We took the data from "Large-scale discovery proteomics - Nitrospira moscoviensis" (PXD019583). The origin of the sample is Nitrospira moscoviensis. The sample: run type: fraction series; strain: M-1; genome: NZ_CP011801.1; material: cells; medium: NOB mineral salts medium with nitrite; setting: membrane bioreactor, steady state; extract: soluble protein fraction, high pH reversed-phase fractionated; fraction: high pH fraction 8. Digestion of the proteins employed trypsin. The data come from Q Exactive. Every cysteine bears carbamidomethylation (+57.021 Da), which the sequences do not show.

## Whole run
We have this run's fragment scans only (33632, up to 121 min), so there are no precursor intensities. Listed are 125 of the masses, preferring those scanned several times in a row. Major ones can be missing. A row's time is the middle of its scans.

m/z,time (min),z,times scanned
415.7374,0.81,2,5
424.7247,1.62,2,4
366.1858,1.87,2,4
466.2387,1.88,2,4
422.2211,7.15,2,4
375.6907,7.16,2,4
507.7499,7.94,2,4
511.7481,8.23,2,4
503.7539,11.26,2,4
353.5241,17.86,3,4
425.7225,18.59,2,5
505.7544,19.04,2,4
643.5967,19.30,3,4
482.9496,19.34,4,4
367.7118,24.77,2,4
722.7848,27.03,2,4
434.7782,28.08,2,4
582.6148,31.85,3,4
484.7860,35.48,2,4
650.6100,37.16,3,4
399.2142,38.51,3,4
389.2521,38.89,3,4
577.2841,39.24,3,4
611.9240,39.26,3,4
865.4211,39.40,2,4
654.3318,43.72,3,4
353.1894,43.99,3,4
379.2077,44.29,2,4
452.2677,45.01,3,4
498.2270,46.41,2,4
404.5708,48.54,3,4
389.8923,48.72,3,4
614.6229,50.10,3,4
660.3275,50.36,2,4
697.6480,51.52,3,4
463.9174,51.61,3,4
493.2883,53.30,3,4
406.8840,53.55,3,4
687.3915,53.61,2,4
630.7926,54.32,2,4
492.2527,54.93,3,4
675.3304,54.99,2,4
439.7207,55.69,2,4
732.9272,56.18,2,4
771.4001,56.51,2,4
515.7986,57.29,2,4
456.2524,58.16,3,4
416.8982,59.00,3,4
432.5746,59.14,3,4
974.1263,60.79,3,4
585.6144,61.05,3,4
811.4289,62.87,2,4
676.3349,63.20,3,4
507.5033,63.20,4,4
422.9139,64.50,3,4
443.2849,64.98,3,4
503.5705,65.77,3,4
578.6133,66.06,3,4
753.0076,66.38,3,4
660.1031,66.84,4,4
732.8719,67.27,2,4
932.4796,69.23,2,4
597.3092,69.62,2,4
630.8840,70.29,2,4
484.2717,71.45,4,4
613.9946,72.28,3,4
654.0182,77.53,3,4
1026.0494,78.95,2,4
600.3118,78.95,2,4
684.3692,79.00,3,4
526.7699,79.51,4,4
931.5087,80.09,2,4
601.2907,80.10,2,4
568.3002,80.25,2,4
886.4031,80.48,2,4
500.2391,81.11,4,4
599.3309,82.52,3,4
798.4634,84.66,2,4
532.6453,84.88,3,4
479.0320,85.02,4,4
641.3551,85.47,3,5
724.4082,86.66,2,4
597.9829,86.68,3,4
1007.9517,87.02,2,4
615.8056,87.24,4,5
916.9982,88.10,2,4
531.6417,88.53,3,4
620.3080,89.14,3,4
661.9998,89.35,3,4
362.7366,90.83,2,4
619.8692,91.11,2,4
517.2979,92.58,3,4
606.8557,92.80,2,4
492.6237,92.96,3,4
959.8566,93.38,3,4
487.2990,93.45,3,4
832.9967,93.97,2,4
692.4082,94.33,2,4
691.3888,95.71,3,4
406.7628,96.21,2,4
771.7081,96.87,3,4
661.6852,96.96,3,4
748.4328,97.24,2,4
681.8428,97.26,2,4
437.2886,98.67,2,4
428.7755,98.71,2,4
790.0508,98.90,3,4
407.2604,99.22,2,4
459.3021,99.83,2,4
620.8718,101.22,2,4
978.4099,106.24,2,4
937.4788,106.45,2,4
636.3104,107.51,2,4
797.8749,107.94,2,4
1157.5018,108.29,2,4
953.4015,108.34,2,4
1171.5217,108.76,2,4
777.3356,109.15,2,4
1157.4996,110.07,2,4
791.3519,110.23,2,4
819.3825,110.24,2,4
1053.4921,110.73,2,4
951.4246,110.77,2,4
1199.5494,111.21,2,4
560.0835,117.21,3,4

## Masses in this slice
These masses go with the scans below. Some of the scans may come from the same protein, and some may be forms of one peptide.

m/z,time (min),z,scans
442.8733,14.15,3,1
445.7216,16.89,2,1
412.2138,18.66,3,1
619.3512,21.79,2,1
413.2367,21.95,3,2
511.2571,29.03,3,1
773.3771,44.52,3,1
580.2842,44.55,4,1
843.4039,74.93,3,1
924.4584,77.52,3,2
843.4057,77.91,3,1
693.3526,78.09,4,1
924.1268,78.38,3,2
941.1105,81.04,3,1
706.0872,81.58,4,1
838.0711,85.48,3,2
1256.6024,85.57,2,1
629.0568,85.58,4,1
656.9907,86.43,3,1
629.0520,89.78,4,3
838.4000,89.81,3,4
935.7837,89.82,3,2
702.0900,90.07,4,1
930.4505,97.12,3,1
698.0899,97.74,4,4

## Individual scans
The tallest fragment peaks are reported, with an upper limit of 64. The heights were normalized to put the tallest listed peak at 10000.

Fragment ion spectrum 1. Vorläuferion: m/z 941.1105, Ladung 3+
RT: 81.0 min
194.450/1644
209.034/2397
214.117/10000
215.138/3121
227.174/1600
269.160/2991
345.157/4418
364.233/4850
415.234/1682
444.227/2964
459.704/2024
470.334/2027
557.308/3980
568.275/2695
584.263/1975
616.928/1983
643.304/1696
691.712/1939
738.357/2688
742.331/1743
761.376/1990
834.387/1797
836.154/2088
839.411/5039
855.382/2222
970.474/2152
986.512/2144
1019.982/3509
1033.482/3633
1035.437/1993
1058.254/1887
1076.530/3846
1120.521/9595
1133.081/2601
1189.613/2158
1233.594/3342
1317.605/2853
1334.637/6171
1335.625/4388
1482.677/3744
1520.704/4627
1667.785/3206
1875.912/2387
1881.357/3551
Rank 1: LLHTLM[Oxidation]NESM[Oxidation]VWTLSGHTFWTER [0.90]
Source protein: Plastocyanin-like domain-containing protein (NITMOv2_3660, A0A0K2GHG0)
Matched peaks: 738.357 = y_5; 839.411 = y_6; 1033.482 = y_8; 1120.521 = y_9; 1233.594 = y_10; 1334.637 = y_11; 1520.704 = y_12; 227.174 = b_2; 364.233 = b_3; 1317.605 = y_11-NH3

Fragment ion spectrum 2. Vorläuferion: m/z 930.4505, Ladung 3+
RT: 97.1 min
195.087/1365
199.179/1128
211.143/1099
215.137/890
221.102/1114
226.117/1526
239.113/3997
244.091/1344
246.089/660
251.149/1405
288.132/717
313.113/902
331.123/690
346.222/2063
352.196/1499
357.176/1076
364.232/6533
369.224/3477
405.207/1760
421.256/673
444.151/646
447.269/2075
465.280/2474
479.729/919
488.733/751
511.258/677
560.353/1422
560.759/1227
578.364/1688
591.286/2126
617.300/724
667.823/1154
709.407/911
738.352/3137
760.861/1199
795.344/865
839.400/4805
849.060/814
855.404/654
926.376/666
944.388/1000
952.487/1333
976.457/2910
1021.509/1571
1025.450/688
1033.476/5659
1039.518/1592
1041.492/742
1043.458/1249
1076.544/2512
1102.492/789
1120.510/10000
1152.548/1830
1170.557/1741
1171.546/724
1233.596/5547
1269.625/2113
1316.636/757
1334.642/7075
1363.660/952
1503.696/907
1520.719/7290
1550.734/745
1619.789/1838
Relative to scan 1, the neutral mass is about 31.98 Da lighter. The peaks in common include scan 1's b_3, y_5, y_6, y_8, y_9, y_10, y_11 and y_12.
Rank 1: LLHTLMNESMVWTLSGHTFWTER [0.99]
Source protein: Plastocyanin-like domain-containing protein (NITMOv2_3660, A0A0K2GHG0)
Matched peaks: 405.207 = y_3; 591.286 = y_4; 738.352 = y_5; 839.400 = y_6; 976.457 = y_7; 488.733 = y_7 2+; 1033.476 = y_8; 1120.510 = y_9; 560.759 = y_9 2+; 1233.596 = y_10; 617.300 = y_10 2+; 1334.642 = y_11; 667.823 = y_11 2+; 1520.719 = y_12; 760.861 = y_12 2+; 1619.789 = y_13; 364.232 = b_3; 465.280 = b_4; 578.364 = b_5; 709.407 = b_6; 952.487 = b_8; 1039.518 = b_9; 1170.557 = b_10; 1269.625 = b_11; 479.729 = y_7-H2O 2+; 1102.492 = y_9-H2O; 1316.636 = y_11-H2O; 1503.696 = y_12-NH3; 346.222 = b_3-H2O; 447.269 = b_4-H2O; 560.353 = b_5-H2O; 1021.509 = b_9-H2O; 511.258 = b_9-H2O 2+; 1152.548 = b_10-H2O; 199.179 = a_2; 195.087 = int. GH; 215.137 = int. TL; 221.102 = int. HT-H2O; 239.113 = int. HT; 244.091 = int. NE; 246.089 = int. MN; 251.149 = int. LH; 288.132 = int. WT; 313.113 = int. NES-H2O; 331.123 = int. NES; 352.196 = int. LHT

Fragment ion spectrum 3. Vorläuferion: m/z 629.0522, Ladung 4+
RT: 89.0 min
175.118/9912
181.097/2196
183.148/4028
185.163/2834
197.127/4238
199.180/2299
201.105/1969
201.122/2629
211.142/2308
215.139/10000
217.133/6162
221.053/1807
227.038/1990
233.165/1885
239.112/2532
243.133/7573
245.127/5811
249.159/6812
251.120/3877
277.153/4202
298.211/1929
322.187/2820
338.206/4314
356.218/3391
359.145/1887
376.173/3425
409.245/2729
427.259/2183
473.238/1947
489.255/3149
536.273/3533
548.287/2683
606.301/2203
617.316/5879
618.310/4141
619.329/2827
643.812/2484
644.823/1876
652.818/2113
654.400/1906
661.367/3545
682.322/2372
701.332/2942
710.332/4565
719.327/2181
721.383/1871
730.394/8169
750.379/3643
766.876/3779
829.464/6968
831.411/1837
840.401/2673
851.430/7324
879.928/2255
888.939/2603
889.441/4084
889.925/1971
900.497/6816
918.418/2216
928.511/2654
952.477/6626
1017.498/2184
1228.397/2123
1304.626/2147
Rank 1: LYMTPMPFLN[Deamidated]GGTHTTGSGLNFR [0.99]
Source protein: Plastocyanin-like domain-containing protein (NITMOv2_3660, A0A0K2GHG0)
Matched peaks: 175.118 = y_1; 322.187 = y_2; 750.379 = y_7; 851.430 = y_8; 952.477 = y_9; 1304.626 = y_13; 652.818 = y_13 2+; 710.332 = y_14 2+; 766.876 = y_15 2+; 840.401 = y_16 2+; 888.939 = y_17 2+; 277.153 = b_2; 606.301 = b_5; 536.273 = y_10-H2O 2+; 643.812 = y_13-H2O 2+; 701.332 = y_14-H2O 2+; 831.411 = y_16-H2O 2+; 879.928 = y_17-H2O 2+; 719.327 = b_6-H2O; 249.159 = a_2; 473.238 = int. PFLN[Deamidated]; 889.441 = y_17 2+ M+1

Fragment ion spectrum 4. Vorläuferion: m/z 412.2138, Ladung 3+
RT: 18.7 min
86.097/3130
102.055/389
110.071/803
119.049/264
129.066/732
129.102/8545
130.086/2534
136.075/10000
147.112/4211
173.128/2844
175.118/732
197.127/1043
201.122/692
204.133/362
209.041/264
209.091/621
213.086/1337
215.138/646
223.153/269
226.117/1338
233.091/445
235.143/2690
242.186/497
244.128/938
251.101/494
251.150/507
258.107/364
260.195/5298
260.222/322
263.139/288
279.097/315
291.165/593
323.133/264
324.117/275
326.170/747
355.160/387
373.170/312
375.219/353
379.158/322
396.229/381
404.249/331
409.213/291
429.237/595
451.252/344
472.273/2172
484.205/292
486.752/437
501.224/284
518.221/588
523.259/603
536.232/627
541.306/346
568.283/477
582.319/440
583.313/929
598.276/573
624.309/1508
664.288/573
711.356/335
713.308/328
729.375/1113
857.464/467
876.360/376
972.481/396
Rank 1: VYDKEQPDLK [0.99]
Source protein: Plastocyanin-like domain-containing protein (NITMOv2_3660, A0A0K2GHG0)
Matched peaks: 147.112 = y_1; 260.195 = y_2; 375.219 = y_3; 472.273 = y_4; 729.375 = y_6; 857.464 = y_7; 429.237 = y_7 2+; 972.481 = y_8; 486.752 = y_8 2+; 568.283 = y_9 2+; 263.139 = b_2; 129.102 = y_1-H2O; 130.086 = y_1-NH3; 242.186 = y_2-H2O; 582.319 = y_5-H2O; 583.313 = y_5-NH3; 711.356 = y_6-H2O; 235.143 = a_2; 213.086 = int. PD; 226.117 = int. QP; 244.128 = int. DK; 251.101 = int. YD-CO; 258.107 = int. EQ; 279.097 = int. YD; 326.170 = int. PDL; 355.160 = int. EQP; 373.170 = int. DKE; 501.224 = int. DKEQ; 536.232 = int. YDKE; 86.097 = imm L/I; 102.055 = imm E; 136.075 = imm Y

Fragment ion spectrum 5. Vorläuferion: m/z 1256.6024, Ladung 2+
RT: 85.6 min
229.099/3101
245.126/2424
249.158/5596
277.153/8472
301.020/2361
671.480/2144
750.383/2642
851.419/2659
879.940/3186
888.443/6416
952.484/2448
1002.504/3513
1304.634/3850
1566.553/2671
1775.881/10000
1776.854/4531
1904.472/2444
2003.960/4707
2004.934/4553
Relative to scan 3, this peptide measures about 0.99 Da lighter. The peaks in common include scan 3's b_2, y_7, y_9 and y_13. Moved by the same mass, divided by the ion's charge: scan 3's y_17 2+ to 888.443.
Rank 1: LYMTPMPFLNGGTHTTGSGLNFR [0.90]
Source protein: Plastocyanin-like domain-containing protein (NITMOv2_3660, A0A0K2GHG0)
Matched peaks: 750.383 = y_7; 952.484 = y_9; 1304.634 = y_13; 1775.881 = y_17; 888.443 = y_17 2+; 2003.960 = y_19; 1002.504 = y_19 2+; 277.153 = b_2; 879.940 = y_17-NH3 2+; 249.158 = a_2; 229.099 = int. PM; 245.126 = int. PF

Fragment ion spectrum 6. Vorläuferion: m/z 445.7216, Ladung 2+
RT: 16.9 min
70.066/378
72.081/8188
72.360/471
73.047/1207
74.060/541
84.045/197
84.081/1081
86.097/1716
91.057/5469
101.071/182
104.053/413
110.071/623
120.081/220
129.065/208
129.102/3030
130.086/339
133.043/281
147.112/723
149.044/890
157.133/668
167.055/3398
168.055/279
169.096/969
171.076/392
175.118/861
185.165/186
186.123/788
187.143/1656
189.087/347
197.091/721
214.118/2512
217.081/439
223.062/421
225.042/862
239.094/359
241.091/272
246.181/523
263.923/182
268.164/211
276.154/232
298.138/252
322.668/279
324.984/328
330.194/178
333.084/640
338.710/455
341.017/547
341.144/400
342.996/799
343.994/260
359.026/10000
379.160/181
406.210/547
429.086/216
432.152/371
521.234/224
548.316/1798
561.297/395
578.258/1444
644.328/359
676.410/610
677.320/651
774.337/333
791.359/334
Rank 1: VNVGDCVK [0.99]
Source protein: Plastocyanin-like domain-containing protein (NITMOv2_3660, A0A0K2GHG0)
Matched peaks: 147.112 = y_1; 246.181 = y_2; 406.210 = y_3; 521.234 = y_4; 578.258 = y_5; 677.320 = y_6; 791.359 = y_7; 214.118 = b_2; 129.102 = y_1-H2O; 130.086 = y_1-NH3; 774.337 = y_7-NH3; 197.091 = b_2-NH3; 186.123 = a_2; 333.084 = int. GDC; 432.152 = int. VGDC; 72.081 = imm V; 84.081 = imm K-NH3; 133.043 = imm C(cam)

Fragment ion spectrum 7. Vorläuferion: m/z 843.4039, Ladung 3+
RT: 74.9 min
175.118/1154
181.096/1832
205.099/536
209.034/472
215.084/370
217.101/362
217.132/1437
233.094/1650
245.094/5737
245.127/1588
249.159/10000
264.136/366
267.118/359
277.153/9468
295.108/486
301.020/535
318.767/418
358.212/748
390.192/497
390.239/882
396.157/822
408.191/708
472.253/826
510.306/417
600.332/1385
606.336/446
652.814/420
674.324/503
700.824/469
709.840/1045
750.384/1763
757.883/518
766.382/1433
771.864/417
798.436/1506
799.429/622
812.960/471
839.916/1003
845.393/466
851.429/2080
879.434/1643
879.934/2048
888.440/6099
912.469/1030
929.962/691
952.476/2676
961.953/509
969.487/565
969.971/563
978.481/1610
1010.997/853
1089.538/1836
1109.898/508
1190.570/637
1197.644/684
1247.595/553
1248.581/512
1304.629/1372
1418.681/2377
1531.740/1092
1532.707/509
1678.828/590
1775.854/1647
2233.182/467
Relative to scan 5, the neutral mass is about 16.00 Da heavier. Shared peaks include scan 5's b_2, y_7, y_9, y_13, y_17 and y_17 2+.
Rank 1: LYMTPM[Oxidation]PFLNGGTHTTGSGLNFR [0.98]
Source protein: Plastocyanin-like domain-containing protein (NITMOv2_3660, A0A0K2GHG0)
Matched peaks: 175.118 = y_1; 606.336 = y_5; 750.384 = y_7; 851.429 = y_8; 952.476 = y_9; 1089.538 = y_10; 1190.570 = y_11; 1247.595 = y_12; 1304.629 = y_13; 652.814 = y_13 2+; 1418.681 = y_14; 709.840 = y_14 2+; 1531.740 = y_15; 766.382 = y_15 2+; 1678.828 = y_16; 839.916 = y_16 2+; 1775.854 = y_17; 888.440 = y_17 2+; 277.153 = b_2; 408.191 = b_3; 961.953 = b_18 2+; 700.824 = y_14-H2O 2+; 757.883 = y_15-NH3 2+; 879.434 = y_17-H2O 2+; 879.934 = y_17-NH3 2+; 249.159 = a_2; 205.099 = int. MT-CO; 215.084 = int. MT-H2O; 217.101 = int. PM[Oxidation]-CO; 217.132 = int. PF-CO; 233.094 = int. MT; 245.094 = int. PM[Oxidation]; 245.127 = int. PF; 295.108 = int. YM; 358.212 = int. PFL; 396.157 = int. YMT; 472.253 = int. PFLN

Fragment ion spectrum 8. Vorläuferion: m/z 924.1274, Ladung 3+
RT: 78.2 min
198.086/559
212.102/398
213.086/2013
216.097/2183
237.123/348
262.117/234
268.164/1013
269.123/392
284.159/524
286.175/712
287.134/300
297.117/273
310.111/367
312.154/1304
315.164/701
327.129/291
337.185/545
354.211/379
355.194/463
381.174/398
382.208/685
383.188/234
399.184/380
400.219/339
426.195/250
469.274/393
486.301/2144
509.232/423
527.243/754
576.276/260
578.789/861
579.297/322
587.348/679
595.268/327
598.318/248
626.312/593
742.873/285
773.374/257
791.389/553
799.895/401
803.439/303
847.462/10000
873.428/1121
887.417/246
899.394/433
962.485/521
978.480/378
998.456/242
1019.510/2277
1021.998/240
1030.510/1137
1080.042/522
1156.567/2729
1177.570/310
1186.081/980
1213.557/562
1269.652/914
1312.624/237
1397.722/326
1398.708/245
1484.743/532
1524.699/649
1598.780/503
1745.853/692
Rank 1: LATNPDVSQVFNSQIHGDPYTPTLR [0.99]
Source protein: Plastocyanin-like domain-containing protein (NITMOv2_3660, A0A0K2GHG0)
Matched peaks: 486.301 = y_4; 587.348 = y_5; 847.462 = y_7; 962.485 = y_8; 1019.510 = y_9; 1156.567 = y_10; 578.789 = y_10 2+; 1269.652 = y_11; 1397.722 = y_12; 1484.743 = y_13; 742.873 = y_13 2+; 1598.780 = y_14; 799.895 = y_14 2+; 1745.853 = y_15; 873.428 = y_15 2+; 1030.510 = y_18 2+; 1080.042 = y_19 2+; 1186.081 = y_21 2+; 286.175 = b_3; 400.219 = b_4; 469.274 = y_4-NH3; 791.389 = y_14-NH3 2+; 978.480 = y_17-NH3 2+; 1021.998 = y_18-NH3 2+; 1177.570 = y_21-NH3 2+; 268.164 = b_3-H2O; 382.208 = b_4-H2O; 383.188 = b_4-NH3; 595.268 = b_6-NH3; 198.086 = int. TN-H2O; 212.102 = int. NP; 213.086 = int. PD; 216.097 = int. TN; 262.117 = int. FN; 269.123 = int. ATN-H2O; 287.134 = int. ATN; 310.111 = int. HGD; 312.154 = int. PDV; 315.164 = int. VSQ; 327.129 = int. NPD; 399.184 = int. PDVS; 426.195 = int. NPDV; 527.243 = int. PDVSQ; 626.312 = int. PDVSQV

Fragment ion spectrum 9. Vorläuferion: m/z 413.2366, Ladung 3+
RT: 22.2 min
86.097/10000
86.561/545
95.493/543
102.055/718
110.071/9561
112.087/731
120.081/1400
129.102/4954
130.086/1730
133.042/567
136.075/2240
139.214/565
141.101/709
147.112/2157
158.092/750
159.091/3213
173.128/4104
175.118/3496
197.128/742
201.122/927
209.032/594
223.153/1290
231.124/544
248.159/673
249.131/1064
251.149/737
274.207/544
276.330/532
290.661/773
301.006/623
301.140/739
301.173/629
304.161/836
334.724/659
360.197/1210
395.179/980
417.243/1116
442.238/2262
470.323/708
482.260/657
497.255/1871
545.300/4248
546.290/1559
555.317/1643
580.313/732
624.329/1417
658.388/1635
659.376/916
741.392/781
Rank 1: KNSIHIGIAER [0.99]
Source protein: Plastocyanin-like domain-containing protein (NITMOv2_3660, A0A0K2GHG0)
Matched peaks: 175.118 = y_1; 304.161 = y_2; 545.300 = y_5; 658.388 = y_6; 555.317 = y_10 2+; 580.313 = b_5; 290.661 = b_5 2+; 158.092 = y_1-NH3; 173.128 = int. SI-CO; 201.122 = int. SI; 223.153 = int. IH-CO; 251.149 = int. IH; 86.097 = imm L/I; 102.055 = imm E; 110.071 = imm H; 112.087 = imm R-NH3

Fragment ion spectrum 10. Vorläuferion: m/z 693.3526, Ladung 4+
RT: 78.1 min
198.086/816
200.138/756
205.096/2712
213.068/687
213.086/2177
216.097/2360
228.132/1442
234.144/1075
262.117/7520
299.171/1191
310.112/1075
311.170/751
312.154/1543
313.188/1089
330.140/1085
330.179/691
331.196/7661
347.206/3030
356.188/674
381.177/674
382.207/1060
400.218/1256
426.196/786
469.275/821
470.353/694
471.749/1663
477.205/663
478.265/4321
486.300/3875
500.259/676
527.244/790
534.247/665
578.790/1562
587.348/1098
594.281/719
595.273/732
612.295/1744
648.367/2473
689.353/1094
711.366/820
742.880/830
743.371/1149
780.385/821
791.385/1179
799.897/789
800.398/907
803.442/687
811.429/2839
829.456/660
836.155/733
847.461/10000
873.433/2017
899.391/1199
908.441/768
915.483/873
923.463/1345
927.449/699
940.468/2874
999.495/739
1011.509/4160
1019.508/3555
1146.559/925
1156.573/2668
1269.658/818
The same neutral mass as scan 8, at another charge and at about the same time. The peaks in common include scan 8's y_7, y_9, y_10, y_10 2+, y_11, y_13 2+, y_14 2+ and y_15 2+.
Rank 1: LATNPDVSQVFNSQIHGDPYTPTLR [0.90]
Source protein: Plastocyanin-like domain-containing protein (NITMOv2_3660, A0A0K2GHG0)
Matched peaks: 486.300 = y_4; 587.348 = y_5; 847.461 = y_7; 1019.508 = y_9; 1156.573 = y_10; 578.790 = y_10 2+; 1269.658 = y_11; 742.880 = y_13 2+; 799.897 = y_14 2+; 873.433 = y_15 2+; 400.218 = b_4; 612.295 = b_6; 711.366 = b_7; 469.275 = y_4-NH3; 829.456 = y_7-H2O; 791.385 = y_14-NH3 2+; 382.207 = b_4-H2O; 594.281 = b_6-H2O; 595.273 = b_6-NH3; 780.385 = b_8-H2O; 908.441 = b_9-H2O; 310.112 = int. HGD; 312.154 = int. PDV; 330.140 = int. NSQ; 426.196 = int. NPDV; 477.205 = int. FNSQ; 527.244 = int. PDVSQ; 800.398 = y_14 2+ M+1
Likely also present: FGGLAEYGIFPSK (2+), giving 205.096 = b_2; 234.144 = y_2; 262.117 = b_3; 331.196 = y_3; 478.265 = y_4; 648.367 = y_6; 811.429 = y_7; 940.468 = y_8; 1011.509 = y_9

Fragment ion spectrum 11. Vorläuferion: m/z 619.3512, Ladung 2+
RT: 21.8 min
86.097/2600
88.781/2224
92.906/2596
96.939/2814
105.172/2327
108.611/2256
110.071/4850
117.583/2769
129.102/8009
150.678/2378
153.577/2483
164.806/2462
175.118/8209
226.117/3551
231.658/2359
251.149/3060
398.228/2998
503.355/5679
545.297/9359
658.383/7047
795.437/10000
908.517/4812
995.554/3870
Same neutral mass as scan 9, at another charge and at about the same time. The peaks in common include scan 9's y_1, y_5 and y_6.
Rank 1: KNSIHIGIAER [0.99]
Source protein: Plastocyanin-like domain-containing protein (NITMOv2_3660, A0A0K2GHG0)
Matched peaks: 175.118 = y_1; 545.297 = y_5; 658.383 = y_6; 795.437 = y_7; 398.228 = y_7 2+; 908.517 = y_8; 995.554 = y_9; 226.117 = b_2-NH3; 251.149 = int. IH; 86.097 = imm L/I; 110.071 = imm H

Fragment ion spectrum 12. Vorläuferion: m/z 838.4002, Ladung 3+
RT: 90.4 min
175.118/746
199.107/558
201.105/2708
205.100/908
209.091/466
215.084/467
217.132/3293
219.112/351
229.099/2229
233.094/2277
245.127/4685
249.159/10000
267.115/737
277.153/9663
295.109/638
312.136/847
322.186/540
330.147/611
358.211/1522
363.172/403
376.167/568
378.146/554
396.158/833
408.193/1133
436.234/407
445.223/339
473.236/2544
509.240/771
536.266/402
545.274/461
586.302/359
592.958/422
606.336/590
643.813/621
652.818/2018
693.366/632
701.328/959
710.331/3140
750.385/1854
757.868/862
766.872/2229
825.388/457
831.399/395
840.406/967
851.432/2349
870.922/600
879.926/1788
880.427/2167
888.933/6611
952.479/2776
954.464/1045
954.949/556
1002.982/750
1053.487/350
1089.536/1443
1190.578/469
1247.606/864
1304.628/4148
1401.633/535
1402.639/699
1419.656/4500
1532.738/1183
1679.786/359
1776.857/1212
Same neutral mass as scan 3, at another charge. Recurring here: scan 3's y_8, y_9, y_13, y_13 2+, y_14 2+, y_15 2+, y_16 2+ and y_17 2+.
Rank 1: LYMTPMPFLN[Deamidated]GGTHTTGSGLNFR [0.99]
Source protein: Plastocyanin-like domain-containing protein (NITMOv2_3660, A0A0K2GHG0)
Matched peaks: 175.118 = y_1; 322.186 = y_2; 606.336 = y_5; 693.366 = y_6; 750.385 = y_7; 851.432 = y_8; 952.479 = y_9; 1089.536 = y_10; 545.274 = y_10 2+; 1190.578 = y_11; 1247.606 = y_12; 1304.628 = y_13; 652.818 = y_13 2+; 1419.656 = y_14; 710.331 = y_14 2+; 1532.738 = y_15; 766.872 = y_15 2+; 840.406 = y_16 2+; 1776.857 = y_17; 888.933 = y_17 2+; 1002.982 = y_19 2+; 277.153 = b_2; 408.193 = b_3; 509.240 = b_4; 536.266 = y_10-H2O 2+; 643.813 = y_13-H2O 2+; 1401.633 = y_14-H2O; 1402.639 = y_14-NH3; 701.328 = y_14-H2O 2+; 757.868 = y_15-H2O 2+; 831.399 = y_16-H2O 2+; 879.926 = y_17-H2O 2+; 880.427 = y_17-NH3 2+; 249.159 = a_2; 199.107 = int. TP; 201.105 = int. PM-CO; 205.100 = int. MT-CO; 215.084 = int. MT-H2O; 217.132 = int. PF-CO; 229.099 = int. PM; 233.094 = int. MT; 245.127 = int. PF; 267.115 = int. YM-CO; 295.109 = int. YM; 312.136 = int. MTP-H2O; 330.147 = int. MTP; 358.211 = int. PFL; 376.167 = int. MPF; 378.146 = int. YMT-H2O; 396.158 = int. YMT; 473.236 = int. PFLN[Deamidated]; 586.302 = int. PMPFL

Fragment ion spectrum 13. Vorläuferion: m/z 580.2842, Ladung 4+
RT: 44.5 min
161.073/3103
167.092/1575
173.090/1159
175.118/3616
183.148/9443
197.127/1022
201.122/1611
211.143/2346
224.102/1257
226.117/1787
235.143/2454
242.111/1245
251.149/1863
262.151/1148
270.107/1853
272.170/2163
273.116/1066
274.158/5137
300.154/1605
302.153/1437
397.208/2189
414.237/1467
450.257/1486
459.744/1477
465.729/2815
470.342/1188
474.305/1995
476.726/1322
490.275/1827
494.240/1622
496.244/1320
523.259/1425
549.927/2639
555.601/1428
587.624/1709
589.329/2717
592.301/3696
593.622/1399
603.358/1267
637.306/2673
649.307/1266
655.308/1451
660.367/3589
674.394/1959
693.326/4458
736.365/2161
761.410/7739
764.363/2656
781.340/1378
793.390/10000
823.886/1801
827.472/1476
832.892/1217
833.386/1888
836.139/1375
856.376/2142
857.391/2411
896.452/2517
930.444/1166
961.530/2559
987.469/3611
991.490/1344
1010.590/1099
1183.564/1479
Rank 1: SGPIADIHTNEPVGHGVNNSFR [0.99]
Source protein: Plastocyanin-like domain-containing protein (NITMOv2_3660, A0A0K2GHG0)
Matched peaks: 175.118 = y_1; 523.259 = y_4; 637.306 = y_5; 736.365 = y_6; 793.390 = y_7; 397.208 = y_7 2+; 930.444 = y_8; 465.729 = y_8 2+; 987.469 = y_9; 494.240 = y_9 2+; 592.301 = y_11 2+; 764.363 = y_14 2+; 832.892 = y_15 2+; 555.601 = y_15 3+; 655.308 = y_18 3+; 242.111 = b_3; 823.886 = y_15-H2O 2+; 224.102 = b_3-H2O; 300.154 = int. IAD; 833.386 = y_15 2+ M+1

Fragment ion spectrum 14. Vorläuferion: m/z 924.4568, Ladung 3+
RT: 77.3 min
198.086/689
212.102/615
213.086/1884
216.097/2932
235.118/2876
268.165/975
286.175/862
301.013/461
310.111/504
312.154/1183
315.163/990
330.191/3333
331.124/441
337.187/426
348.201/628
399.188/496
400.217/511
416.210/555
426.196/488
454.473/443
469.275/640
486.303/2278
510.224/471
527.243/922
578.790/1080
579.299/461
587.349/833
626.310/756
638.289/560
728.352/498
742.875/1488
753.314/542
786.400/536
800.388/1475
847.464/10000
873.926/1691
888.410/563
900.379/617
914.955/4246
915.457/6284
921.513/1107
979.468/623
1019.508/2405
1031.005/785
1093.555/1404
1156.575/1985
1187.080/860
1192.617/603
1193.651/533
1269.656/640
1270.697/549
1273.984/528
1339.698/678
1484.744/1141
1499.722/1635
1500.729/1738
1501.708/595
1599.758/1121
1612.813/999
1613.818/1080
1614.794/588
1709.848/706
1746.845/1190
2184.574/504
Compared with scan 10, the neutral mass is about 0.97 Da heavier. Recurring here: that scan's y_4, y_5, y_7, y_9, y_10, y_10 2+, y_11 and y_13 2+. Shifted by that mass, divided by the ion's charge: that scan's y_14 2+ to 800.388, y_15 2+ to 873.926.
Rank 1: LATNPDVSQVFN[Deamidated]SQIHGDPYTPTLR [0.99]
Source protein: Plastocyanin-like domain-containing protein (NITMOv2_3660, A0A0K2GHG0)
Matched peaks: 486.303 = y_4; 587.349 = y_5; 847.464 = y_7; 1019.508 = y_9; 1156.575 = y_10; 578.790 = y_10 2+; 1269.656 = y_11; 1484.744 = y_13; 742.875 = y_13 2+; 1599.758 = y_14; 800.388 = y_14 2+; 1746.845 = y_15; 873.926 = y_15 2+; 1031.005 = y_18 2+; 286.175 = b_3; 400.217 = b_4; 469.275 = y_4-NH3; 914.955 = y_16-NH3 2+; 268.165 = b_3-H2O; 198.086 = int. TN-H2O; 212.102 = int. NP; 213.086 = int. PD; 216.097 = int. TN; 310.111 = int. HGD; 312.154 = int. PDV; 315.163 = int. VSQ; 331.124 = int. N[Deamidated]SQ; 399.188 = int. PDVS; 426.196 = int. NPDV; 527.243 = int. PDVSQ; 626.310 = int. PDVSQV; 915.457 = y_16-NH3 2+ M+1

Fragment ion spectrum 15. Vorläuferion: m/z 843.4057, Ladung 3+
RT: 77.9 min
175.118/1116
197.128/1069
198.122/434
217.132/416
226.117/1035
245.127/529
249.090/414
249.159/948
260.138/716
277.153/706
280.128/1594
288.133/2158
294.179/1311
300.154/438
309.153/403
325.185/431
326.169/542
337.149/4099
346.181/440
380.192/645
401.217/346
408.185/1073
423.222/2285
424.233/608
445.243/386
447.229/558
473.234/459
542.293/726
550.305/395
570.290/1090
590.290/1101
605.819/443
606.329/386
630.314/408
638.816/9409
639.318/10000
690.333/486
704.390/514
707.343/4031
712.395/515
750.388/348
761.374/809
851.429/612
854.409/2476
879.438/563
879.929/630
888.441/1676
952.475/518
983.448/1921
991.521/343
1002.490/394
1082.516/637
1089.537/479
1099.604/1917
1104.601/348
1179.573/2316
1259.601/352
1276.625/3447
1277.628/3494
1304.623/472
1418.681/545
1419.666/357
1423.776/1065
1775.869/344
Same precursor as scan 7, but 3 min later. The peaks in common include scan 7's y_7, y_8, y_9, y_10, y_13, y_14, y_17 and y_17 2+.
Rank 1: LYMTPM[Oxidation]PFLNGGTHTTGSGLNFR [0.55] / LYM[Oxidation]TPMPFLNGGTHTTGSGLNFR [0.35]
The doubt is over which residue is modified.
Source protein: Plastocyanin-like domain-containing protein (NITMOv2_3660, A0A0K2GHG0)
Matched peaks, taking the likeliest candidate: 175.118 = y_1; 606.329 = y_5; 750.388 = y_7; 851.429 = y_8; 952.475 = y_9; 1089.537 = y_10; 1304.623 = y_13; 1418.681 = y_14; 1775.869 = y_17; 888.441 = y_17 2+; 277.153 = b_2; 879.438 = y_17-H2O 2+; 879.929 = y_17-NH3 2+; 249.159 = a_2; 380.192 = a_3

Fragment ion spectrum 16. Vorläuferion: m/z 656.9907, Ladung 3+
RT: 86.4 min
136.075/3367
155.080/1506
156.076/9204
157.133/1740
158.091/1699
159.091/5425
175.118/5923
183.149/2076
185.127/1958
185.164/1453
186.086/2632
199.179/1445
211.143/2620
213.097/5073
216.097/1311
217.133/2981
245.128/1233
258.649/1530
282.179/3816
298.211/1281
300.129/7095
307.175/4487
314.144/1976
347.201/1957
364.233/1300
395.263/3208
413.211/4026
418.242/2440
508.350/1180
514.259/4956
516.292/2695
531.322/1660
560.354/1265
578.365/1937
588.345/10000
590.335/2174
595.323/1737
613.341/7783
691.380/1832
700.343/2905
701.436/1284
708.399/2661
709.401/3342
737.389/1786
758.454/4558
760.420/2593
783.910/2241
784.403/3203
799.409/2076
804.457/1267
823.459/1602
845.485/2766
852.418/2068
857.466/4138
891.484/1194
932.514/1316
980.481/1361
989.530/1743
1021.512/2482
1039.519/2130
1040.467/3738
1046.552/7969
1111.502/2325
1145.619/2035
Against scan 2, this peptide measures about 820.38 Da lighter. The peaks in common include that scan's b_3, b_5, b_6 and b_9. Moved by the same mass: that scan's y_7 to 156.076 (y_1 here), y_8 to 213.097 (y_2 here), y_9 to 300.129 (y_3 here), y_10 to 413.211 (y_4 here), y_11 to 514.259 (y_5 here).
Rank 1: LLHTLMNESMVWTLSGH [0.99]
Source protein: Plastocyanin-like domain-containing protein (NITMOv2_3660, A0A0K2GHG0)
Matched peaks: 156.076 = y_1; 213.097 = y_2; 300.129 = y_3; 413.211 = y_4; 514.259 = y_5; 700.343 = y_6; 799.409 = y_7; 364.233 = b_3; 578.365 = b_5; 709.401 = b_6; 1039.519 = b_9; 560.354 = b_5-H2O; 1021.512 = b_9-H2O; 199.179 = a_2; 159.091 = imm W

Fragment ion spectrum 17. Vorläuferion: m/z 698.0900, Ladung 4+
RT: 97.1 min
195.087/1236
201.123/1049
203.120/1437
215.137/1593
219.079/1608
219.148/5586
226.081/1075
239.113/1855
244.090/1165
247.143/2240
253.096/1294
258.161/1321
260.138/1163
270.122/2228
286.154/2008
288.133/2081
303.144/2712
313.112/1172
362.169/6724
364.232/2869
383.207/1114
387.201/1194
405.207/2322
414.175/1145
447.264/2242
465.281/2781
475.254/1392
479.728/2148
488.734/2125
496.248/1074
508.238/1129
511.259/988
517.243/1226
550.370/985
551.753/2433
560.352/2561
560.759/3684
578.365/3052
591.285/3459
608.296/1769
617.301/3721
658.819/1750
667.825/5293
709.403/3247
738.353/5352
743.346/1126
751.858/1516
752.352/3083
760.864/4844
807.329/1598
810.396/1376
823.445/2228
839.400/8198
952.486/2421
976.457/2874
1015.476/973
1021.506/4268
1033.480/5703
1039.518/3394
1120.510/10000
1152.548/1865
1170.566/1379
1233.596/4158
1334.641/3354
The same neutral mass as scan 2, at another charge and at about the same time. Recurring here: that scan's y_8, y_9, y_9 2+, y_10, y_10 2+, y_11, y_11 2+ and y_12 2+.
Rank 1: LLHTLMNESMVWTLSGHTFWTER [0.99]
Source protein: Plastocyanin-like domain-containing protein (NITMOv2_3660, A0A0K2GHG0)
Matched peaks: 405.207 = y_3; 591.285 = y_4; 738.353 = y_5; 839.400 = y_6; 976.457 = y_7; 488.734 = y_7 2+; 1033.480 = y_8; 517.243 = y_8 2+; 1120.510 = y_9; 560.759 = y_9 2+; 1233.596 = y_10; 617.301 = y_10 2+; 1334.641 = y_11; 667.825 = y_11 2+; 760.864 = y_12 2+; 810.396 = y_13 2+; 364.232 = b_3; 465.281 = b_4; 578.365 = b_5; 709.403 = b_6; 823.445 = b_7; 952.486 = b_8; 1039.518 = b_9; 1170.566 = b_10; 387.201 = y_3-H2O; 479.728 = y_7-H2O 2+; 1015.476 = y_8-H2O; 508.238 = y_8-H2O 2+; 551.753 = y_9-H2O 2+; 608.296 = y_10-H2O 2+; 658.819 = y_11-H2O 2+; 751.858 = y_12-H2O 2+; 752.352 = y_12-NH3 2+; 447.264 = b_4-H2O; 560.352 = b_5-H2O; 1021.506 = b_9-H2O; 511.259 = b_9-H2O 2+; 1152.548 = b_10-H2O; 550.370 = a_5; 195.087 = int. GH; 201.123 = int. LS; 215.137 = int. TL; 219.079 = int. SM; 226.081 = int. NE-H2O; 239.113 = int. HT; 244.090 = int. NE; 258.161 = int. VW-CO; 260.138 = int. WT-CO; 270.122 = int. WT-H2O; 286.154 = int. VW; 288.133 = int. WT

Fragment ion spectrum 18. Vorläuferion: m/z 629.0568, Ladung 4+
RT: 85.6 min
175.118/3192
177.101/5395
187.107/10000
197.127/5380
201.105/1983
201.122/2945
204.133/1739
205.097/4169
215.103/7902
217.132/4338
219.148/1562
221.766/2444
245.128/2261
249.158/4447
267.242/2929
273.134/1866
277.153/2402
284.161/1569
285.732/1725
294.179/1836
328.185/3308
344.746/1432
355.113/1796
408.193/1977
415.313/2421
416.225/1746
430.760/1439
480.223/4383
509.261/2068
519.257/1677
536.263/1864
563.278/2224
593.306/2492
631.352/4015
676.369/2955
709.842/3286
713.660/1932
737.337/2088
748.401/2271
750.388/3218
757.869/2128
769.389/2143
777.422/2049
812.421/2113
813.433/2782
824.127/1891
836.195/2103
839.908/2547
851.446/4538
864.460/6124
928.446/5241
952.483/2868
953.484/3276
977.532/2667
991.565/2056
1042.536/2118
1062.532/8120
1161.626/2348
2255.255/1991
Rank 1: LYMTPMPFLNGGTHTTGSGLNFR via the M+1 peak [0.90]
Source protein: Plastocyanin-like domain-containing protein (NITMOv2_3660, A0A0K2GHG0)
Matched peaks: 175.118 = y_1; 750.388 = y_7; 851.446 = y_8; 952.483 = y_9; 709.842 = y_14 2+; 839.908 = y_16 2+; 277.153 = b_2; 408.193 = b_3; 737.337 = b_6; 536.263 = y_10-H2O 2+; 757.869 = y_15-NH3 2+; 249.158 = a_2; 953.484 = y_9 M+1

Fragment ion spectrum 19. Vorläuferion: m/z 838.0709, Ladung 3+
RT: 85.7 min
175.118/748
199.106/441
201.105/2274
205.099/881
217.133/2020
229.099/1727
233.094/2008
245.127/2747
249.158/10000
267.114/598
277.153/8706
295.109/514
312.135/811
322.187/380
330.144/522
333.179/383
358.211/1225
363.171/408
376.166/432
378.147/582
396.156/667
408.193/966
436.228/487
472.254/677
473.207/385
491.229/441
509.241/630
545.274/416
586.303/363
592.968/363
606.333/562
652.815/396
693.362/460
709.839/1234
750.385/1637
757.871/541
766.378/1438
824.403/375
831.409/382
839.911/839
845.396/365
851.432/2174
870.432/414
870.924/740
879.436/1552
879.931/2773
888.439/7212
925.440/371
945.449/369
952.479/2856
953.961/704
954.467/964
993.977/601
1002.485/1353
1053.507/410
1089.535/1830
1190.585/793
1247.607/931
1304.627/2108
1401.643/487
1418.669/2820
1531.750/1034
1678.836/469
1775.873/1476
The same neutral mass as scan 5, in a different charge state and at about the same time. The peaks in common include that scan's b_2, y_7, y_9, y_13, y_17, y_17 2+ and y_19 2+.
Rank 1: LYMTPMPFLNGGTHTTGSGLNFR [0.99]
Source protein: Plastocyanin-like domain-containing protein (NITMOv2_3660, A0A0K2GHG0)
Matched peaks: 175.118 = y_1; 322.187 = y_2; 436.228 = y_3; 606.333 = y_5; 693.362 = y_6; 750.385 = y_7; 851.432 = y_8; 952.479 = y_9; 1089.535 = y_10; 545.274 = y_10 2+; 1190.585 = y_11; 1247.607 = y_12; 1304.627 = y_13; 652.815 = y_13 2+; 1418.669 = y_14; 709.839 = y_14 2+; 1531.750 = y_15; 766.378 = y_15 2+; 839.911 = y_16 2+; 1775.873 = y_17; 888.439 = y_17 2+; 953.961 = y_18 2+; 1002.485 = y_19 2+; 277.153 = b_2; 408.193 = b_3; 509.241 = b_4; 1401.643 = y_14-NH3; 757.871 = y_15-NH3 2+; 879.436 = y_17-H2O 2+; 879.931 = y_17-NH3 2+; 945.449 = y_18-NH3 2+; 993.977 = y_19-NH3 2+; 491.229 = b_4-H2O; 249.158 = a_2; 199.106 = int. TP; 201.105 = int. PM-CO; 205.099 = int. MT-CO; 217.133 = int. PF-CO; 229.099 = int. PM; 233.094 = int. MT; 245.127 = int. PF; 267.114 = int. YM-CO; 295.109 = int. YM; 312.135 = int. MTP-H2O; 330.144 = int. MTP; 358.211 = int. PFL; 376.166 = int. MPF; 378.147 = int. YMT-H2O; 396.156 = int. YMT; 472.254 = int. PFLN; 586.303 = int. PMPFL; 954.467 = y_18 2+ M+1

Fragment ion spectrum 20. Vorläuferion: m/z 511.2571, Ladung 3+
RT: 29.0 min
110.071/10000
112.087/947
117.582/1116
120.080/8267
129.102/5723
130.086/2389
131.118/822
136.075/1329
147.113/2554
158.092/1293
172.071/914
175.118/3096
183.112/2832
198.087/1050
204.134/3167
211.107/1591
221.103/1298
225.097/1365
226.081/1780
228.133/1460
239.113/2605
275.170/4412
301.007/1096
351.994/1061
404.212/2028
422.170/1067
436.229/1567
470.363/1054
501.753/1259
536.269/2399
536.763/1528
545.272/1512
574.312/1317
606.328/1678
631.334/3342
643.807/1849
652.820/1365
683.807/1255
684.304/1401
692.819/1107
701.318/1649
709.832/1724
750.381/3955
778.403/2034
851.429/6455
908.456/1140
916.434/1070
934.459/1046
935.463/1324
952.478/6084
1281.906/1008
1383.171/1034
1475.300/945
Relative to scan 19, the neutral mass is about 980.44 Da lighter. Recurring here: that scan's y_3, y_5, y_7, y_8, y_9, y_10 2+, y_13 2+ and y_14 2+.
Rank 1: LNGGTHTTGSGLNFR [0.99]
Source protein: Plastocyanin-like domain-containing protein (NITMOv2_3660, A0A0K2GHG0)
Matched peaks: 175.118 = y_1; 436.229 = y_3; 606.328 = y_5; 750.381 = y_7; 851.429 = y_8; 952.478 = y_9; 545.272 = y_10 2+; 652.820 = y_13 2+; 709.832 = y_14 2+; 228.133 = b_2; 158.092 = y_1-NH3; 934.459 = y_9-H2O; 935.463 = y_9-NH3; 536.269 = y_10-H2O 2+; 536.763 = y_10-NH3 2+; 643.807 = y_13-H2O 2+; 701.318 = y_14-NH3 2+; 211.107 = b_2-NH3; 172.071 = int. NG; 221.103 = int. TH-H2O; 239.113 = int. TH; 110.071 = imm H; 112.087 = imm R-NH3; 120.080 = imm F

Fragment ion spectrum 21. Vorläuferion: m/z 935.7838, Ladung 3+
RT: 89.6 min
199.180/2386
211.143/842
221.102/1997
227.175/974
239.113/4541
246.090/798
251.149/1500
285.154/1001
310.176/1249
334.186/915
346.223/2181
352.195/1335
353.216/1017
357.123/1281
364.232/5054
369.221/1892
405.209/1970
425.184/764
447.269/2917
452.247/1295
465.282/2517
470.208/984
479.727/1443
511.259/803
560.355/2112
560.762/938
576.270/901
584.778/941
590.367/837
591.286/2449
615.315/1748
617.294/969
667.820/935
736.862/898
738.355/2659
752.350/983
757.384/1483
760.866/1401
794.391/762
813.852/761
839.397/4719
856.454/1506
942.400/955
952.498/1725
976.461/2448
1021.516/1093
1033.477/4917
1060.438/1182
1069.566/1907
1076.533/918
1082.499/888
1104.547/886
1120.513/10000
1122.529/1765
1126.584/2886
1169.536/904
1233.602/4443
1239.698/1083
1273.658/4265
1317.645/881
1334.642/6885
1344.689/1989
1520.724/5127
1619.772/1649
Compared with scan 1, the neutral mass is about 15.98 Da lighter. Recurring here: scan 1's b_3, y_5, y_6, y_8, y_9, y_10, y_11 and y_12.
Rank 1: LLHTLMNESM[Oxidation]VWTLSGHTFWTER [0.90] / LLHTLM[Oxidation]NESMVWTLSGHTFWTER [0.05]
The doubt is over which residue is modified.
Source protein: Plastocyanin-like domain-containing protein (NITMOv2_3660, A0A0K2GHG0)
Matched peaks, taking the likeliest candidate: 405.209 = y_3; 591.286 = y_4; 738.355 = y_5; 839.397 = y_6; 976.461 = y_7; 1033.477 = y_8; 1120.513 = y_9; 560.762 = y_9 2+; 1233.602 = y_10; 617.294 = y_10 2+; 1334.642 = y_11; 667.820 = y_11 2+; 1520.724 = y_12; 760.866 = y_12 2+; 1619.772 = y_13; 227.175 = b_2; 364.232 = b_3; 465.282 = b_4; 952.498 = b_8; 479.727 = y_7-H2O 2+; 752.350 = y_12-NH3 2+; 346.223 = b_3-H2O; 447.269 = b_4-H2O; 560.355 = b_5-H2O; 1021.516 = b_9-H2O; 511.259 = b_9-H2O 2+; 1169.536 = b_10-NH3; 584.778 = b_10-H2O 2+; 199.180 = a_2; 221.102 = int. HT-H2O; 239.113 = int. HT; 246.090 = int. MN; 251.149 = int. LH; 334.186 = int. LHT-H2O; 352.195 = int. LHT

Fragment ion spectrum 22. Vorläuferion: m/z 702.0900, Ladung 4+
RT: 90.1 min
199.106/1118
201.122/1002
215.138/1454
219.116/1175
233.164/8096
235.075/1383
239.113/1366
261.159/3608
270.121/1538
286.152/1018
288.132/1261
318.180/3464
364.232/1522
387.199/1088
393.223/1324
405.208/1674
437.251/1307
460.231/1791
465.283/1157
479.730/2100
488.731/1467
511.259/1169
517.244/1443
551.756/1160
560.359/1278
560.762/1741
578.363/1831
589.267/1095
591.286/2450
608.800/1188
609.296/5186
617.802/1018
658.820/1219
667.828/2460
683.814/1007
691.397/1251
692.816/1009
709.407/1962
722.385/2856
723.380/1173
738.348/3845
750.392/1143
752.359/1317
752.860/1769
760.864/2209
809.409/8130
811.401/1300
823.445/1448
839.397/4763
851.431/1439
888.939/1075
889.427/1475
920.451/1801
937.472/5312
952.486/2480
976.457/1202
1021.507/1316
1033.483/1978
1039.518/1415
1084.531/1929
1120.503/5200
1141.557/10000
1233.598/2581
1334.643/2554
The same neutral mass as scan 21, at another charge and at about the same time. Recurring here: that scan's y_7, y_8, y_9, y_9 2+, y_10, y_11, y_11 2+ and y_12 2+.
Rank 1: LLHTLMNESM[Oxidation]VWTLSGHTFWTER [0.99]
Source protein: Plastocyanin-like domain-containing protein (NITMOv2_3660, A0A0K2GHG0)
Matched peaks: 405.208 = y_3; 591.286 = y_4; 738.348 = y_5; 839.397 = y_6; 976.457 = y_7; 488.731 = y_7 2+; 1033.483 = y_8; 517.244 = y_8 2+; 1120.503 = y_9; 560.762 = y_9 2+; 1233.598 = y_10; 1334.643 = y_11; 667.828 = y_11 2+; 760.864 = y_12 2+; 364.232 = b_3; 465.283 = b_4; 578.363 = b_5; 709.407 = b_6; 823.445 = b_7; 952.486 = b_8; 1039.518 = b_9; 286.152 = y_2-H2O; 387.199 = y_3-H2O; 479.730 = y_7-H2O 2+; 551.756 = y_9-H2O 2+; 658.820 = y_11-H2O 2+; 752.359 = y_12-NH3 2+; 560.359 = b_5-H2O; 691.397 = b_6-H2O; 1021.507 = b_9-H2O; 511.259 = b_9-H2O 2+; 201.122 = int. LS; 215.138 = int. TL; 235.075 = int. SM[Oxidation]; 239.113 = int. HT; 270.121 = int. WT-H2O; 288.132 = int. WT; 752.860 = y_12-NH3 2+ M+1

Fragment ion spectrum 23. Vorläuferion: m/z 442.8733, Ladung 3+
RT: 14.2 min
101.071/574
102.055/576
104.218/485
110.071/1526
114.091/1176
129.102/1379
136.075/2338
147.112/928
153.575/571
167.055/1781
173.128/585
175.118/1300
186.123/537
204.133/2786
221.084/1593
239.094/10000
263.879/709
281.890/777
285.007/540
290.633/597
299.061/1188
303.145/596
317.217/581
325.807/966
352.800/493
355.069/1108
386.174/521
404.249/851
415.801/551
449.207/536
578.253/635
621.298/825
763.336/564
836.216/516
Rank 1: YREEQGCSLGK [0.99]
Source protein: Plastocyanin-like domain-containing protein (NITMOv2_3660, A0A0K2GHG0)
Matched peaks: 147.112 = y_1; 204.133 = y_2; 317.217 = y_3; 404.249 = y_4; 621.298 = y_6; 449.207 = b_3; 578.253 = b_4; 763.336 = b_6; 129.102 = y_1-H2O; 186.123 = y_2-H2O; 303.145 = b_2-NH3; 101.071 = imm Q; 102.055 = imm E; 136.075 = imm Y

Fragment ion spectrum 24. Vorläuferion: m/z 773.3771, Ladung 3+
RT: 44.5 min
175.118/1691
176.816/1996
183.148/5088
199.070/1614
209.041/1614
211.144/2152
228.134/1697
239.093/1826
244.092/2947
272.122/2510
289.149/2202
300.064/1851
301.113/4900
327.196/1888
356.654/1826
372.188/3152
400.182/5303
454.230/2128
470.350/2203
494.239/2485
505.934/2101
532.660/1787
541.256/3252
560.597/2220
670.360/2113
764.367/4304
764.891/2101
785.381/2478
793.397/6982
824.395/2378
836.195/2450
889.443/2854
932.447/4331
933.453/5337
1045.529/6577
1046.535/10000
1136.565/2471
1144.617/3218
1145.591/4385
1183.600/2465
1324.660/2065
The same neutral mass as scan 13, at another charge and at about the same time. The peaks in common include scan 13's y_1, y_7, y_9 2+ and y_14 2+.
Rank 1: SGPIADIHTNEPVGHGVNNSFR [0.90]
Source protein: Plastocyanin-like domain-containing protein (NITMOv2_3660, A0A0K2GHG0)
Matched peaks: 175.118 = y_1; 793.397 = y_7; 494.239 = y_9 2+; 1183.600 = y_11; 764.367 = y_14 2+; 889.443 = y_16 2+; 541.256 = b_6; 824.395 = y_15-NH3 2+

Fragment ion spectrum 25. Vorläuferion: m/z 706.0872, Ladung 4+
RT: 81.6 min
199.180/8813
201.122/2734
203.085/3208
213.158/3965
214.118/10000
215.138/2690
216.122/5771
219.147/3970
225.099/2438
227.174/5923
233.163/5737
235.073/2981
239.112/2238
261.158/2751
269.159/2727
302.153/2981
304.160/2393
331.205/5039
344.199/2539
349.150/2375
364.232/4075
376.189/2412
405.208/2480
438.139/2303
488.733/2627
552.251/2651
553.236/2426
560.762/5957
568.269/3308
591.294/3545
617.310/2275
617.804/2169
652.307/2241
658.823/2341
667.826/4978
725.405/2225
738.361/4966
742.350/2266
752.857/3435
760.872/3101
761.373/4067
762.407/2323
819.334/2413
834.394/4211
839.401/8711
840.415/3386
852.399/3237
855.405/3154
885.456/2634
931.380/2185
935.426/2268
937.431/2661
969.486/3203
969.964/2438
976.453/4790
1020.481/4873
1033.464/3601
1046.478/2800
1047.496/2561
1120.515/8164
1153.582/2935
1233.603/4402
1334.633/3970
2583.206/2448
Same neutral mass as scan 1, in a different charge state. The peaks in common include scan 1's b_2, b_3, y_5, y_6, y_9, y_10 and y_11.
Rank 1: LLHTLM[Oxidation]NESM[Oxidation]VWTLSGHTFWTER [0.99]
Source protein: Plastocyanin-like domain-containing protein (NITMOv2_3660, A0A0K2GHG0)
Matched peaks: 304.160 = y_2; 405.208 = y_3; 591.294 = y_4; 738.361 = y_5; 839.401 = y_6; 976.453 = y_7; 488.733 = y_7 2+; 1120.515 = y_9; 560.762 = y_9 2+; 1233.603 = y_10; 617.310 = y_10 2+; 1334.633 = y_11; 667.826 = y_11 2+; 760.872 = y_12 2+; 227.174 = b_2; 364.232 = b_3; 725.405 = b_6; 552.251 = y_9-NH3 2+; 658.823 = y_11-H2O 2+; 199.180 = a_2; 761.373 = y_12 2+ M+1

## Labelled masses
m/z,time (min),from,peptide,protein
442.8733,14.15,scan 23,YREEQGCSLGK,Plastocyanin-like domain-containing protein (A0A0K2GHG0)
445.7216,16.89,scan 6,VNVGDCVK,Plastocyanin-like domain-containing protein (A0A0K2GHG0)
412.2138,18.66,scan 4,VYDKEQPDLK,Plastocyanin-like domain-containing protein (A0A0K2GHG0)
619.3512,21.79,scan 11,KNSIHIGIAER,Plastocyanin-like domain-containing protein (A0A0K2GHG0)
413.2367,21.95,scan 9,KNSIHIGIAER,Plastocyanin-like domain-containing protein (A0A0K2GHG0)
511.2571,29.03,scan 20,LNGGTHTTGSGLNFR,Plastocyanin-like domain-containing protein (A0A0K2GHG0)
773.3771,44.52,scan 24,SGPIADIHTNEPVGHGVNNSFR,Plastocyanin-like domain-containing protein (A0A0K2GHG0)
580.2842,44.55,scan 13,SGPIADIHTNEPVGHGVNNSFR,Plastocyanin-like domain-containing protein (A0A0K2GHG0)
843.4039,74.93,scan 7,LYMTPM[Oxidation]PFLNGGTHTTGSGLNFR,Plastocyanin-like domain-containing protein (A0A0K2GHG0)
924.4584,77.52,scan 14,LATNPDVSQVFN[Deamidated]SQIHGDPYTPTLR,Plastocyanin-like domain-containing protein (A0A0K2GHG0)
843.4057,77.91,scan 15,LYMTPM[Oxidation]PFLNGGTHTTGSGLNFR (site uncertain),Plastocyanin-like domain-containing protein (A0A0K2GHG0)
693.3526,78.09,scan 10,LATNPDVSQVFNSQIHGDPYTPTLR,Plastocyanin-like domain-containing protein (A0A0K2GHG0)
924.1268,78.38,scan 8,LATNPDVSQVFNSQIHGDPYTPTLR,Plastocyanin-like domain-containing protein (A0A0K2GHG0)
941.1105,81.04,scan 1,LLHTLM[Oxidation]NESM[Oxidation]VWTLSGHTFWTER,Plastocyanin-like domain-containing protein (A0A0K2GHG0)
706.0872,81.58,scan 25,LLHTLM[Oxidation]NESM[Oxidation]VWTLSGHTFWTER,Plastocyanin-like domain-containing protein (A0A0K2GHG0)
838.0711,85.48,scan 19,LYMTPMPFLNGGTHTTGSGLNFR,Plastocyanin-like domain-containing protein (A0A0K2GHG0)
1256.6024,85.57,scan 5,LYMTPMPFLNGGTHTTGSGLNFR,Plastocyanin-like domain-containing protein (A0A0K2GHG0)
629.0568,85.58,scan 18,LYMTPMPFLNGGTHTTGSGLNFR via the M+1 peak,Plastocyanin-like domain-containing protein (A0A0K2GHG0)
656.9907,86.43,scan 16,LLHTLMNESMVWTLSGH,Plastocyanin-like domain-containing protein (A0A0K2GHG0)
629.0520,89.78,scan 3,LYMTPMPFLN[Deamidated]GGTHTTGSGLNFR,Plastocyanin-like domain-containing protein (A0A0K2GHG0)
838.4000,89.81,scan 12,LYMTPMPFLN[Deamidated]GGTHTTGSGLNFR,Plastocyanin-like domain-containing protein (A0A0K2GHG0)
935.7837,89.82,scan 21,LLHTLMNESM[Oxidation]VWTLSGHTFWTER (site uncertain),Plastocyanin-like domain-containing protein (A0A0K2GHG0)
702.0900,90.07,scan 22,LLHTLMNESM[Oxidation]VWTLSGHTFWTER,Plastocyanin-like domain-containing protein (A0A0K2GHG0)
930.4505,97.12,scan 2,LLHTLMNESMVWTLSGHTFWTER,Plastocyanin-like domain-containing protein (A0A0K2GHG0)
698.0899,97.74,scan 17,LLHTLMNESMVWTLSGHTFWTER,Plastocyanin-like domain-containing protein (A0A0K2GHG0)

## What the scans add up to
- Scans 1, 2, 3, 4, 5, 6, 7, 8, 9, 10, 11, 12, 13, 14, 15, 16, 17, 18, 19, 20, 21, 22, 23, 24 and 25: 10 peptides of Plastocyanin-like domain-containing protein (NITMOv2_3660, A0A0K2GHG0). These scans cover residues 984-1005, 1050-1072, 1080-1104, 1115-1137, 1145-1155, 1193-1202, 1290-1297 and 1461-1471 of its 1614 residues.